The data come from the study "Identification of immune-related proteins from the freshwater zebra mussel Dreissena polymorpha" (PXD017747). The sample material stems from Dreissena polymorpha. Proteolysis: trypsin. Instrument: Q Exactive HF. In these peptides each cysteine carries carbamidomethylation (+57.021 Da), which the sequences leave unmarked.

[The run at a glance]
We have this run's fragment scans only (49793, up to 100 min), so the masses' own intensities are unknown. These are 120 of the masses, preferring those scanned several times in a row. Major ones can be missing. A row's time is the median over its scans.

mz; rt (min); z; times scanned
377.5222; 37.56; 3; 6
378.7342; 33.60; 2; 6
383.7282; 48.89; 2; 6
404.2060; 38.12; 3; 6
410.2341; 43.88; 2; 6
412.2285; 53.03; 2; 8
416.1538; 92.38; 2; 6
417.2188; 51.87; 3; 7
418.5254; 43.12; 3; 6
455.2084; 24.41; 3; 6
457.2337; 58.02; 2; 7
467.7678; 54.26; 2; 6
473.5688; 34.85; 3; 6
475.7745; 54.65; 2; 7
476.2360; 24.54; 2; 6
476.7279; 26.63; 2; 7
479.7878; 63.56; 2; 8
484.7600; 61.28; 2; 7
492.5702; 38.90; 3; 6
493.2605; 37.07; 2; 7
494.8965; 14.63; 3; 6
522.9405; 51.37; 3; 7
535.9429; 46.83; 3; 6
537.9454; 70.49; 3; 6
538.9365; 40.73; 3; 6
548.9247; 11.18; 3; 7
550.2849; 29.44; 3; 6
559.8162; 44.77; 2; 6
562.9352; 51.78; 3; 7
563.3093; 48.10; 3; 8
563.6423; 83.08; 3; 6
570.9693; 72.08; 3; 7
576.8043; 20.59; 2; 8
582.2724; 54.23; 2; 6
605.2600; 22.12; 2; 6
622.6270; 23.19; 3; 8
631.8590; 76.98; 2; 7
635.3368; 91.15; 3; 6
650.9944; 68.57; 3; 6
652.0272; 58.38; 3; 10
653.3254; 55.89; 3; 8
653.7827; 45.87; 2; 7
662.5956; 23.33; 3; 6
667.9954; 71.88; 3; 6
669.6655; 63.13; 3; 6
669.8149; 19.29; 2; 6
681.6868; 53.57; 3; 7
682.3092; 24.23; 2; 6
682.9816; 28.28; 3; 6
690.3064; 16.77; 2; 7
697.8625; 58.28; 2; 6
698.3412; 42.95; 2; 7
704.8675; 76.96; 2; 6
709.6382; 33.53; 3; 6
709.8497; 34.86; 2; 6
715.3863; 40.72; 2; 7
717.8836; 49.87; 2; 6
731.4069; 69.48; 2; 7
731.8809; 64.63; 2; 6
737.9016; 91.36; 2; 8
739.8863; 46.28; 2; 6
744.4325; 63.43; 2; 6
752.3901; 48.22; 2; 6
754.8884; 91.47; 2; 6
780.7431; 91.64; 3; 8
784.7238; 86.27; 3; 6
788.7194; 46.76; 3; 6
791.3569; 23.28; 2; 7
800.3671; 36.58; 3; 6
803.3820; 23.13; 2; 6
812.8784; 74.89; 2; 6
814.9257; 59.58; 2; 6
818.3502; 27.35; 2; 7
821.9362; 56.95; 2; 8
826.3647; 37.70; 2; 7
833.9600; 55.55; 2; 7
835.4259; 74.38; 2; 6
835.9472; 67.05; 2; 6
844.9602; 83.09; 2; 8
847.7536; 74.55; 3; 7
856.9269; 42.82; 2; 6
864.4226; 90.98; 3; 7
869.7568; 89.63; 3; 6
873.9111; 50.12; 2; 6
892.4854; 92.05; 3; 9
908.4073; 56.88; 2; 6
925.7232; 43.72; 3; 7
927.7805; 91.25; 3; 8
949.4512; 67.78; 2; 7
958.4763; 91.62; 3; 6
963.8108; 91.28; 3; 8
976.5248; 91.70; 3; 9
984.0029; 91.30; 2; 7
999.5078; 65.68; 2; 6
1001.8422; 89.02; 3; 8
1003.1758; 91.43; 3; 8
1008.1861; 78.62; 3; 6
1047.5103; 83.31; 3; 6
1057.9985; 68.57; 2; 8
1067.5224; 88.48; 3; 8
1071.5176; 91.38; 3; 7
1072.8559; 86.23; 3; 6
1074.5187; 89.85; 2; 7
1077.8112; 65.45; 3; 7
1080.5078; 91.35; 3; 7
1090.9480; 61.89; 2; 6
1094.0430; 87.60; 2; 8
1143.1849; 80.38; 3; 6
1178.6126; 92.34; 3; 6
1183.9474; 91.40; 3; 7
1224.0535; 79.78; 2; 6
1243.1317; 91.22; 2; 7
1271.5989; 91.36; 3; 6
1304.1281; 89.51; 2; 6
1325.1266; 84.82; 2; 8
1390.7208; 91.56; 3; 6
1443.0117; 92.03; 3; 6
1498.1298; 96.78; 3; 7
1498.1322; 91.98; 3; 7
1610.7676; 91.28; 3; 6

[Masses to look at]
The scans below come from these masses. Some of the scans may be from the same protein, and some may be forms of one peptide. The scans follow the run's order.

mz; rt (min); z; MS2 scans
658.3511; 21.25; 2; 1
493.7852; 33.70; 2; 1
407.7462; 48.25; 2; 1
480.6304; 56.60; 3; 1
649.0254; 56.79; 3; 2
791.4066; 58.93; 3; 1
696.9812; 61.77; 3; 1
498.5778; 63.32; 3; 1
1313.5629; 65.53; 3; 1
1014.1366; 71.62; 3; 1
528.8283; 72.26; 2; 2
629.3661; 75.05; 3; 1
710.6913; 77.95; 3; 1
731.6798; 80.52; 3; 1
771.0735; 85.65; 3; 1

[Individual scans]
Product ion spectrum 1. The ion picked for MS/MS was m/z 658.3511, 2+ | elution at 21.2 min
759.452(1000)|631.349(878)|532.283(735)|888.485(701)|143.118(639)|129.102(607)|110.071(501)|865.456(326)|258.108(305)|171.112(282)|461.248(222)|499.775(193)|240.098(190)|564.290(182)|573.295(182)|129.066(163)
Best match: GLEQEKVAAQSR (high, 99%)
Protein: Uncharacterized protein (DPMN_188460, A0A9D4DSG4)
Identified fragments: y7 759.45, y6 631.35, y5 532.28, y8 888.49, a2 143.12, int EQ 258.11, b2 171.11, y4 461.25, y9-H2O++ 499.78, int EQ-H2O 240.10, y10-H2O++ 564.29, y10++ 573.30

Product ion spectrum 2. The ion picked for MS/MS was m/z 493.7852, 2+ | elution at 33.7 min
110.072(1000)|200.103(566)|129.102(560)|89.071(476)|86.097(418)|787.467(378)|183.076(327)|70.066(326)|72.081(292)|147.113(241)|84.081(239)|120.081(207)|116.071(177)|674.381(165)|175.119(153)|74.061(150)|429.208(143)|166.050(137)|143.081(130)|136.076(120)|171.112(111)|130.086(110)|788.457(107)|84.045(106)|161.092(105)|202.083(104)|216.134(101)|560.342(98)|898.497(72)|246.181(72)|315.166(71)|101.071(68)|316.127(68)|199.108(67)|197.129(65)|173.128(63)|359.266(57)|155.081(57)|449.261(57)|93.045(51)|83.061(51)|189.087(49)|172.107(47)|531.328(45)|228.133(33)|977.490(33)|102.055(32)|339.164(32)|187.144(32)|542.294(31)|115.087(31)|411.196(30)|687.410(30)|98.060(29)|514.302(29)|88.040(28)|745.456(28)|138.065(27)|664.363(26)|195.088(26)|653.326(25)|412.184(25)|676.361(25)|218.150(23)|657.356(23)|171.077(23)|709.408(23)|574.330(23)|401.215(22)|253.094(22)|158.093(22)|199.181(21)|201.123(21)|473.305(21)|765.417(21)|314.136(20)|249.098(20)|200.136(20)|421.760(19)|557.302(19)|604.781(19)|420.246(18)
Best match: AQLNSNLVK (high, 99%)
Protein: Clathrin heavy chain (DPMN_010657, A0A9D4N2J7)
Identified fragments: b2 200.10, y1-H2O 129.10, immonium L/I 86.10, y7 787.47, b2-NH3 183.08, immonium V 72.08, y1 147.11, immonium K-NH3 84.08, y6 674.38, int LNSN 429.21, y1-NH3 130.09, immonium Q-NH3 84.05, y5 560.34, y8-NH3 898.50, y2 246.18, int LNS 315.17, immonium Q 101.07, int NSN 316.13, y3 359.27, y8-H2O++ 449.26, a2 172.11, y6-NH3 657.36, y4 473.31

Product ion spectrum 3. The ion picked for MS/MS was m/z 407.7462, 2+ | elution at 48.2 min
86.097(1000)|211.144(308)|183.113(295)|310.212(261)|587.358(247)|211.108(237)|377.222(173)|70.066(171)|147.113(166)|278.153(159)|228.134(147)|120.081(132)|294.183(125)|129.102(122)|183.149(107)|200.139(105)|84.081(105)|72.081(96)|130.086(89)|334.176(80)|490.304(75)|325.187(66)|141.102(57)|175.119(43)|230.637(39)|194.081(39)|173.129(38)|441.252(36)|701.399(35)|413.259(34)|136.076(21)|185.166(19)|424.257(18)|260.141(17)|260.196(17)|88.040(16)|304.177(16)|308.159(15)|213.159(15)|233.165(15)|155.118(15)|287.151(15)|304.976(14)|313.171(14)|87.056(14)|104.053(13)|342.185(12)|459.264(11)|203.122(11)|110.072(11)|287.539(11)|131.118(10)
Best match: LNPLVMK (high, 99%)
Protein: Uncharacterized protein (DPMN_041665, A0A9D4HWE7)
Identified fragments: immonium L/I 86.10, int PL 211.14, int PLV 310.21, y5 587.36, b2-NH3 211.11, y3 377.22, immonium P 70.07, y1 147.11, y2 278.15, b2 228.13, y5++ 294.18, y1-H2O 129.10, int PL-CO 183.15, a2 200.14, immonium K-NH3 84.08, immonium V 72.08, y1-NH3 130.09, y4 490.30, b3 325.19, int PLVM 441.25, y6 701.40, int LV-CO 185.17, int NPLV 424.26, y2-H2O 260.14, b3-NH3 308.16, int LV 213.16, immonium N 87.06, immonium M 104.05

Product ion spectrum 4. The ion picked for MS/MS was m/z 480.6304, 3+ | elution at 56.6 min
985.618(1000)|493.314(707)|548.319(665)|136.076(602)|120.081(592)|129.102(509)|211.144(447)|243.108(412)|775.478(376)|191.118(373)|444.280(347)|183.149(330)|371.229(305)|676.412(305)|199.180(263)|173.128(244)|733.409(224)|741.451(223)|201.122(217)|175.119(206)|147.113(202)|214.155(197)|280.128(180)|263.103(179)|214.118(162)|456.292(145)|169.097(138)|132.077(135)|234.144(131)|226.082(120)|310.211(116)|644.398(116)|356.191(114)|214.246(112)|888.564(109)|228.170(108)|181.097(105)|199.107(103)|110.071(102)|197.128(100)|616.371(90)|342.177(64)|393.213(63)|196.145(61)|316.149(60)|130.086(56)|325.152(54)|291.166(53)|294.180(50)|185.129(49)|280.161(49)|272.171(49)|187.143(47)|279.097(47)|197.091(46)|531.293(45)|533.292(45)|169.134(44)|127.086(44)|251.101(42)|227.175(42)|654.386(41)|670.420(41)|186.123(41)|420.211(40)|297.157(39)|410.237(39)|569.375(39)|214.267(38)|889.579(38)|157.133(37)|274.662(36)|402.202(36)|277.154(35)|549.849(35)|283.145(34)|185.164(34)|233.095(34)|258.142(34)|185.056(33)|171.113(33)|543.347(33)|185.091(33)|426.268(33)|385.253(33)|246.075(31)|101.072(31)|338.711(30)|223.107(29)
Best match: VNQIPLVKPYLR (high, 99%)
Protein: Clathrin heavy chain (DPMN_010657, A0A9D4N2J7)
Identified fragments: y8 985.62, y8++ 493.31, y4 548.32, immonium Y 136.08, y6 775.48, y5 676.41, y1 175.12, b2 214.12, int PLV 310.21, int NQI 356.19, y7 888.56, b3 342.18, b3-NH3 325.15, b2-NH3 197.09, y4-NH3 531.29, a2 186.12, y4++ 274.66, y9++ 549.85, immonium Q 101.07, y5++ 338.71
Probable second peptide in the scan: ILSLIESGK, 2+, precursor 480.29. Ions: y1 147.11, b2 227.18, y3 291.17, y4 420.21, y5 533.29, y7 733.41

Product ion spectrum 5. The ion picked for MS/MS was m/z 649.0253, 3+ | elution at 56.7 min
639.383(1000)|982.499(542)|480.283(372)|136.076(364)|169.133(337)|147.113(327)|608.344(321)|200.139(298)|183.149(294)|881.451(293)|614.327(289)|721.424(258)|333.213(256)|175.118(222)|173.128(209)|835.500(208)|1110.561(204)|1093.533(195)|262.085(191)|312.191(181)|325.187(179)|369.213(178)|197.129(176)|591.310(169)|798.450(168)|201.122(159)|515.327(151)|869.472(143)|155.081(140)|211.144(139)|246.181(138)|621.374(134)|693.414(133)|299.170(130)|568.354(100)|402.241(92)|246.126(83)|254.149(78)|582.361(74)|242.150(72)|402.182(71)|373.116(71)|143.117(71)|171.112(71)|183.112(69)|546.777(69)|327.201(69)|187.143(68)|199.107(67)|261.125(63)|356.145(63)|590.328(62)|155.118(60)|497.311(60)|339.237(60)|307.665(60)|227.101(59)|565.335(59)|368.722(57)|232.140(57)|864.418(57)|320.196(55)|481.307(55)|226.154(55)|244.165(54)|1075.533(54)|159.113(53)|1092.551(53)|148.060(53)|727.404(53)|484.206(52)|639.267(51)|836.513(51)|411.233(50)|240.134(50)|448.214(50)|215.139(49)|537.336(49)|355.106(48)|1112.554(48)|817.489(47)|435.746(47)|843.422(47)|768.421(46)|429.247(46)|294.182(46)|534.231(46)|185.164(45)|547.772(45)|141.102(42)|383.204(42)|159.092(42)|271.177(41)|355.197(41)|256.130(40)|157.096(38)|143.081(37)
Best match: AAKPITGPVQTCIQFSVK (medium, 75%)
Identified fragments: b7 639.38, y8 982.50, y4 480.28, int PV-CO 169.13, y1 147.11, y5 608.34, int AK 200.14, int PI-CO 183.15, y7 881.45, y6 721.42, y3 333.21, b9 835.50, y9 1110.56, y9-NH3 1093.53, int TC 262.09, int PIT 312.19, int PVQ 325.19, int PITG 369.21, int PV 197.13, y5-NH3 591.31, int GP 155.08, int PI 211.14, y2 246.18, b7-H2O 621.37, b3-NH3 254.15, b6 582.36, int IQ 242.15, int CIQ 402.18, y9-H2O++ 546.78, int IT-CO 187.14, y5-H2O 590.33, int KPI 339.24, b6-NH3 565.34, b8++ 368.72, y7-NH3 864.42, b7++ 320.20, b5 481.31, int KP 226.15, y9-H2O 1092.55, int IT 215.14, b9-H2O 817.49, int PIT-H2O 294.18, b3 271.18, int TGPV 355.20, int TGP 256.13, b2 143.08

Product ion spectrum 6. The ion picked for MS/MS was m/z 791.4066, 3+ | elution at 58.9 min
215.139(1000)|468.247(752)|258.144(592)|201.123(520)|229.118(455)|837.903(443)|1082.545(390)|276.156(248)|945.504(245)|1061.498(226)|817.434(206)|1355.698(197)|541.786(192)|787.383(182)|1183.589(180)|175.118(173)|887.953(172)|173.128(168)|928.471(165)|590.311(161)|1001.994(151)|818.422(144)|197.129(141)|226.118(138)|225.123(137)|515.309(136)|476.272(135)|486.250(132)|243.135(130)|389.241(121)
Best match: EIKDLVTSMTATHQQVNSLEK (high, 99%)
Protein: Uncharacterized protein (DPMN_188460, A0A9D4DSG4)
Identified fragments: a2 215.14, b4-H2O 468.25, y2-H2O 258.14, int VT 201.12, int DL 229.12, y15++ 837.90, y9 1082.55, y2 276.16, y8 945.50, y7 817.43, y12 1355.70, y9++ 541.79, y14++ 787.38, y10 1183.59, int VT-CO 173.13, y8-NH3 928.47, y5 590.31, b2-H2O 225.12, y4 476.27, b4 486.25, b2 243.14, y3 389.24

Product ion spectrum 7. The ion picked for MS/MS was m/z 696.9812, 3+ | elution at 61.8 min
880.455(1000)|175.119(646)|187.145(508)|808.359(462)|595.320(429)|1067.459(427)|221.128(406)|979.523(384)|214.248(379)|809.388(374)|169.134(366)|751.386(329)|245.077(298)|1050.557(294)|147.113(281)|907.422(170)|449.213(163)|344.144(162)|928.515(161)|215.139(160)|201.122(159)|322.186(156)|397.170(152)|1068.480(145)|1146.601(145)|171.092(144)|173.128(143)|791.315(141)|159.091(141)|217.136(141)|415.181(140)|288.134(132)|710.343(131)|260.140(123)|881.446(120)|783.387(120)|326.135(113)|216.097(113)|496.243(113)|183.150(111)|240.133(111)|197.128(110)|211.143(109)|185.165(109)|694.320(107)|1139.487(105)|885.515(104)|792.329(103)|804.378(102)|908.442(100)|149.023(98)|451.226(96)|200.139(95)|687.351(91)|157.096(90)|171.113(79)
Best match: TWKEVCFACVNNEEFR (high, 99%)
Protein: Clathrin heavy chain (DPMN_010657, A0A9D4N2J7)
Identified fragments: y1 175.12, y6 808.36, y8 1067.46, y7 907.42, y2 322.19, immonium W 159.09, b2 288.13, a2 260.14, y5 694.32, b6 804.38, y3 451.23

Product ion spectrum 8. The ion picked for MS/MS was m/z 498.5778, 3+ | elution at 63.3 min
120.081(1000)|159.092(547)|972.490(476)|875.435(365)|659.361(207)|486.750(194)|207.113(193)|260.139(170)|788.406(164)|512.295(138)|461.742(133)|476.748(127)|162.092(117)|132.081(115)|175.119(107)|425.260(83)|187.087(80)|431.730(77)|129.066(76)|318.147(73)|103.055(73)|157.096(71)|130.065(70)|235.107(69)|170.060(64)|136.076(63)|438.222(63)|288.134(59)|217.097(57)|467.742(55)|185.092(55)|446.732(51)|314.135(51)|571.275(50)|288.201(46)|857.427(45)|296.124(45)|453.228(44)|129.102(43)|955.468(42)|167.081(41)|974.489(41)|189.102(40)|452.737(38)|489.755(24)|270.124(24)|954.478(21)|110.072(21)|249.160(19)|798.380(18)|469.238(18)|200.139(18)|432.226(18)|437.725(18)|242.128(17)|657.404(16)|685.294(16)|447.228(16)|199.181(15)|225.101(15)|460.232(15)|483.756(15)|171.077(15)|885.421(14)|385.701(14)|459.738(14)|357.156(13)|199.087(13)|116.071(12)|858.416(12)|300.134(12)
Best match: FSTWPSEFSHLR (high, 99%)
Protein: Uncharacterized protein (DPMN_041665, A0A9D4HWE7)
Identified fragments: immonium F 120.08, immonium W 159.09, y8 972.49, y7 875.44, y5 659.36, y8++ 486.75, a2 207.11, int TW-CO 260.14, y6 788.41, y4 512.30, y1 175.12, y3 425.26, b3-H2O 318.15, int PS-CO 157.10, b2 235.11, y7++ 438.22, int TW 288.13, b2-H2O 217.10, int PS 185.09, int PSE 314.14, y9-NH3++ 571.28, y2 288.20, y7-H2O 857.43, int PSE-H2O 296.12, y8-NH3 955.47, int PS-H2O 167.08, int TW-H2O 270.12, y8-H2O 954.48, immonium H 110.07, int PSEFSH 685.29, y6-H2O++ 385.70, y7-NH3 858.42

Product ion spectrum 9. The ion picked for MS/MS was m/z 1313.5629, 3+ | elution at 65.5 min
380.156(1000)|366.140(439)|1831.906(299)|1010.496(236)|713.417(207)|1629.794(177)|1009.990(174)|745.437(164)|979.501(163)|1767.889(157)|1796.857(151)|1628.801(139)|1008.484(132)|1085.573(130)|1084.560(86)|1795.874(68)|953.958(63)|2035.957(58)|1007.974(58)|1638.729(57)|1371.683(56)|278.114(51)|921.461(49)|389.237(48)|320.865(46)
Best match: unknown

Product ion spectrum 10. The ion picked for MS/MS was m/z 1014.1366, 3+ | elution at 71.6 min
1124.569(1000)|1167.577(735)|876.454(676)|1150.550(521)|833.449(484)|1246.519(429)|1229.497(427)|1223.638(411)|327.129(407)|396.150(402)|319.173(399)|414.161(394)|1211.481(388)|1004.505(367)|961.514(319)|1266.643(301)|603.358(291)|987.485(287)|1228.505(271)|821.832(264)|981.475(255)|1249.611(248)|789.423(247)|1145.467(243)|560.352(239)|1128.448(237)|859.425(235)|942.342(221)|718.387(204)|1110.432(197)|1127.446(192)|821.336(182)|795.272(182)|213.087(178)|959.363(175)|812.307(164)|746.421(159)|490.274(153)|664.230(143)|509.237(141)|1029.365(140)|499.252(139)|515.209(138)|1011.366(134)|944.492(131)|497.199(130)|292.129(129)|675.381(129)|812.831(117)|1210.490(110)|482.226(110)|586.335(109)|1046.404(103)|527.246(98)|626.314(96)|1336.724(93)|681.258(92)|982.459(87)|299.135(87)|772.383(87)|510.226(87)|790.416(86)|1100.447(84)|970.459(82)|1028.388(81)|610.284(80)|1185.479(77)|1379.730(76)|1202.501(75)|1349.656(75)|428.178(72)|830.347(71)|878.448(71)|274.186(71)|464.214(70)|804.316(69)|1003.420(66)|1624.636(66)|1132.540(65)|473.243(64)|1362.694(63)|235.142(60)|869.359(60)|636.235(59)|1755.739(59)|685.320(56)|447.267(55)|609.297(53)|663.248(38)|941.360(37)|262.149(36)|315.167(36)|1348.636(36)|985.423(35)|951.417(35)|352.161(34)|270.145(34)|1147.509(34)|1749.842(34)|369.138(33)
Best match: no confident match

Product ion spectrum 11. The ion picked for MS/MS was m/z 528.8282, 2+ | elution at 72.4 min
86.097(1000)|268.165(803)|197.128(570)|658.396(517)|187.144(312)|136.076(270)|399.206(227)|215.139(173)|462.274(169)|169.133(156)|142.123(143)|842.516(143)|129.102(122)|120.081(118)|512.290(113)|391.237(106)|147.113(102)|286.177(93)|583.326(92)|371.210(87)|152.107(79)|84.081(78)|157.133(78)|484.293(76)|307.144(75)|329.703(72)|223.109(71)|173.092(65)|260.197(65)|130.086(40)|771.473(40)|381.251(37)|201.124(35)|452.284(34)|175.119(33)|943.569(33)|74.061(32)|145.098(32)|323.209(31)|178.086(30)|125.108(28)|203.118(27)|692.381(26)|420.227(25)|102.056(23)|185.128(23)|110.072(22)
Best match: LTALPVAMLK (high, 99%)
Protein: Uncharacterized protein (DPMN_041665, A0A9D4HWE7)
Identified fragments: immonium L/I 86.10, b3-H2O 268.17, b2-H2O 197.13, y6 658.40, a2 187.14, int PVAM 399.21, b2 215.14, y4 462.27, y8 842.52, y1-H2O 129.10, int PVAML 512.29, y3 391.24, y1 147.11, b3 286.18, immonium K-NH3 84.08, int AL-CO 157.13, y6++ 329.70, int TA 173.09, y2 260.20, y1-NH3 130.09, y7 771.47, b4-H2O 381.25, y9 943.57, immonium T 74.06, int TA-CO 145.10, int AL 185.13

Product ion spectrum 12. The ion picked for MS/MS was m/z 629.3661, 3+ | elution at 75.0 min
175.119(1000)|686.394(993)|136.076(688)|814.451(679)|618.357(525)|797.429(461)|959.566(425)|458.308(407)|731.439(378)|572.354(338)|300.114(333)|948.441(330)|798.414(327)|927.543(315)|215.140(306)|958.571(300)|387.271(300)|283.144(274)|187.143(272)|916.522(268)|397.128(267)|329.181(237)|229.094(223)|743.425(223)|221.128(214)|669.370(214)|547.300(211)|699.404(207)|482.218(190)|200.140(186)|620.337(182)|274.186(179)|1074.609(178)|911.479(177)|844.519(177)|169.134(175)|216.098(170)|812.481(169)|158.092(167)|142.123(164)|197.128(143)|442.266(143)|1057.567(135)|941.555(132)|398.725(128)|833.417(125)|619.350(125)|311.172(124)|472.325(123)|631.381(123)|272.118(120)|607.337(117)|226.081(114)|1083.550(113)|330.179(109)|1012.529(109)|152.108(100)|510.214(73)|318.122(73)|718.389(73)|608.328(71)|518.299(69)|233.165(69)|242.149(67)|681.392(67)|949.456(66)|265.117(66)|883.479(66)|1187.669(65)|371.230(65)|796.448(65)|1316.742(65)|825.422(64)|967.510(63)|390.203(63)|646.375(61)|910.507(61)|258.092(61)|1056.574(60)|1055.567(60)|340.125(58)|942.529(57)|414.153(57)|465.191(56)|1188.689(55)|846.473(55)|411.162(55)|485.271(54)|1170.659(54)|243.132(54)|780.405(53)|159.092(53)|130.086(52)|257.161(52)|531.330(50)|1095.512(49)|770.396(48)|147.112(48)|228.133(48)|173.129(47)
Best match: LTNLKELFLQNNALVR (high, 99%)
Protein: Uncharacterized protein (DPMN_041665, A0A9D4HWE7)
Identified fragments: y1 175.12, y6 686.39, y7 814.45, y7-NH3 797.43, b8 959.57, y4 458.31, y5 572.35, y8 927.54, b2 215.14, y3 387.27, a2 187.14, b3 329.18, int NN 229.09, y6-NH3 669.37, b6 699.40, int NL-CO 200.14, y2 274.19, y9 1074.61, int TN 216.10, b7 812.48, y1-NH3 158.09, b2-H2O 197.13, b4 442.27, y9-NH3 1057.57, b8-H2O 941.56, b3-H2O 311.17, int KELF 518.30, int LQ 242.15, b6-H2O 681.39, int LKE 371.23, y11 1316.74, int ELF 390.20, y8-NH3 910.51, b8-NH3 942.53, int NLKE 485.27, y10-NH3 1170.66, int EL 243.13, y2-NH3 257.16, int NL 228.13

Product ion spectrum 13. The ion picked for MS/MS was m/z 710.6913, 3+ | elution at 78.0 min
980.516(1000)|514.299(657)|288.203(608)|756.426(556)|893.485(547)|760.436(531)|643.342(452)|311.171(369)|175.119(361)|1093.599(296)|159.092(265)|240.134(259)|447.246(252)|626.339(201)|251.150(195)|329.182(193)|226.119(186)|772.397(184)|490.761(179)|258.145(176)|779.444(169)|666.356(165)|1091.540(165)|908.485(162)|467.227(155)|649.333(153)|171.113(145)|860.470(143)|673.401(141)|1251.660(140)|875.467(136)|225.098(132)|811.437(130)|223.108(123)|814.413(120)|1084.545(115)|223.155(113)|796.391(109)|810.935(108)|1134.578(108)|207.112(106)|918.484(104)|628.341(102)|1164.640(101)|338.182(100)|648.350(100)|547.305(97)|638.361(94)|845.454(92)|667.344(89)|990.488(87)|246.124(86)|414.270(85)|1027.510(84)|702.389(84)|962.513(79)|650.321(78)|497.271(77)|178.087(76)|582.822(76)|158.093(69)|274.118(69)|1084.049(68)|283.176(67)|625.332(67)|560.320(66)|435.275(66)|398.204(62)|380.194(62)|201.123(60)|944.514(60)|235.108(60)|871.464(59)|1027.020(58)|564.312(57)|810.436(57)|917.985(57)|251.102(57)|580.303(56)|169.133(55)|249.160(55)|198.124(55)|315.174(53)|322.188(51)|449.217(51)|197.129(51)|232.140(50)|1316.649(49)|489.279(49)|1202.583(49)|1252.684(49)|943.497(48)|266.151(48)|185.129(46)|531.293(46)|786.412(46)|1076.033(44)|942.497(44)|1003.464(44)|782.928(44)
Best match: HLSEISFPQTDDPVELFR (high, 99%)
Protein: MIF4G domain-containing protein (DPMN_091573, A0A9D4L1U4)
Identified fragments: y6 760.44, y1 175.12, b2 251.15, y9 1091.54, b4 467.23, b6-H2O 649.33, y7 875.47, b7 814.41, a2 223.16, b7-H2O 796.39, b3 338.18, b6 667.34, y8 990.49, y11-NH3++ 650.32, y1-NH3 158.09, y3 435.28, y4 564.31, b5 580.30, y2 322.19, b4-H2O 449.22, y11 1316.65, y10-NH3 1202.58, a7 786.41

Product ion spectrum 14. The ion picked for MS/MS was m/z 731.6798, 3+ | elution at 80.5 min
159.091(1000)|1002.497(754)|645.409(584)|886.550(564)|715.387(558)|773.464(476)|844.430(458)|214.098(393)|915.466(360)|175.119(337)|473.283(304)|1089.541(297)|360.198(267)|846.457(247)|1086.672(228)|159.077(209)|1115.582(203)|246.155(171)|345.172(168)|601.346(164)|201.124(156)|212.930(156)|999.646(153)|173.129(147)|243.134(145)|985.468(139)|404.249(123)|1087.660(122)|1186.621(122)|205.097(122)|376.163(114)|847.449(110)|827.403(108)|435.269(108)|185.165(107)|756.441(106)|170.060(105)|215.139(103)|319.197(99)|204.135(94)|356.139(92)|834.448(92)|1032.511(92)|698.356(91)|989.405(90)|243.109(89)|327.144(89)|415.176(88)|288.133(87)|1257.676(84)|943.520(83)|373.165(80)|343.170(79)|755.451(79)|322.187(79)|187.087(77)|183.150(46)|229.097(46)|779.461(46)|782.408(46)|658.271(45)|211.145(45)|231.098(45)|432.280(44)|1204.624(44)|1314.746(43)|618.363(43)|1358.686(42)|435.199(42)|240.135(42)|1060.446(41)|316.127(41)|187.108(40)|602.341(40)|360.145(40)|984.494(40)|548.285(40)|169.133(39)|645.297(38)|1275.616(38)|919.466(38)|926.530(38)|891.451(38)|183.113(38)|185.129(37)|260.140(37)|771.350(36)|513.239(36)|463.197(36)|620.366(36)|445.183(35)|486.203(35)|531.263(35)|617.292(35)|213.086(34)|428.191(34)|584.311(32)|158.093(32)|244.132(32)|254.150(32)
Best match: no reliable match

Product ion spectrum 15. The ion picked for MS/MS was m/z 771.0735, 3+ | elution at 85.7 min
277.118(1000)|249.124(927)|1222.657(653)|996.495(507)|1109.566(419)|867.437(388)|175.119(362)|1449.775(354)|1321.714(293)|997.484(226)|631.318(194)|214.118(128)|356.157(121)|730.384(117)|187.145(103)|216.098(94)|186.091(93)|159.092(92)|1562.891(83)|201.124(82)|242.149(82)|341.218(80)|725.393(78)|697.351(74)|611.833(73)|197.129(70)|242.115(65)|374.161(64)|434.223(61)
Best match: FEVNTSAIQVLIEHVNNLDR (high, 99%)
Protein: Clathrin heavy chain (DPMN_010657, A0A9D4N2J7)
Identified fragments: b2 277.12, a2 249.12, y10 1222.66, y8 996.50, y9 1109.57, y7 867.44, y1 175.12, y12 1449.78, y11 1321.71, y5 631.32, int VN 214.12, y6 730.38, int NT 216.10, y13 1562.89, int IQ 242.15, int IQV 341.22, y12++ 725.39, y10++ 611.83, y7++ 434.22

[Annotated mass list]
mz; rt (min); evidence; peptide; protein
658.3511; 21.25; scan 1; GLEQEKVAAQSR; Uncharacterized protein (A0A9D4DSG4)
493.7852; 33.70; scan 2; AQLNSNLVK; Clathrin heavy chain (A0A9D4N2J7)
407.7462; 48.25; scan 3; LNPLVMK; Uncharacterized protein (A0A9D4HWE7)
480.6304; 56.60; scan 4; VNQIPLVKPYLR; Clathrin heavy chain (A0A9D4N2J7)
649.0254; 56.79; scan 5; AAKPITGPVQTCIQFSVK (uncertain); -
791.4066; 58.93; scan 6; EIKDLVTSMTATHQQVNSLEK; Uncharacterized protein (A0A9D4DSG4)
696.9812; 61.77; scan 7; TWKEVCFACVNNEEFR; Clathrin heavy chain (A0A9D4N2J7)
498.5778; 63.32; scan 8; FSTWPSEFSHLR; Uncharacterized protein (A0A9D4HWE7)
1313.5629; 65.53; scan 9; unknown; -
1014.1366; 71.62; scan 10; unknown; -
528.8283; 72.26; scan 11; LTALPVAMLK; Uncharacterized protein (A0A9D4HWE7)
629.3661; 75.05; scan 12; LTNLKELFLQNNALVR; Uncharacterized protein (A0A9D4HWE7)
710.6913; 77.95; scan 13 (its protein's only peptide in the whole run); HLSEISFPQTDDPVELFR; MIF4G domain-containing protein (A0A9D4L1U4) (rests on one peptide)
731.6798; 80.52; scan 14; unknown; -
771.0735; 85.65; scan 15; FEVNTSAIQVLIEHVNNLDR; Clathrin heavy chain (A0A9D4N2J7)

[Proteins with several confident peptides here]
- Scans 1 and 6: 2 peptides of Uncharacterized protein (DPMN_188460, A0A9D4DSG4). These scans cover residues 4-24 and 68-79 of its 226 residues.
- Scans 2, 4, 7 and 15: 4 peptides of Clathrin heavy chain (DPMN_010657, A0A9D4N2J7). These scans cover residues 377-396, 416-424, 554-569 and 744-755 of its 974 residues.
- Scans 3, 8, 11 and 12: 4 peptides of Uncharacterized protein (DPMN_041665, A0A9D4HWE7). These scans cover residues 136-168 and 184-195 of its 222 residues.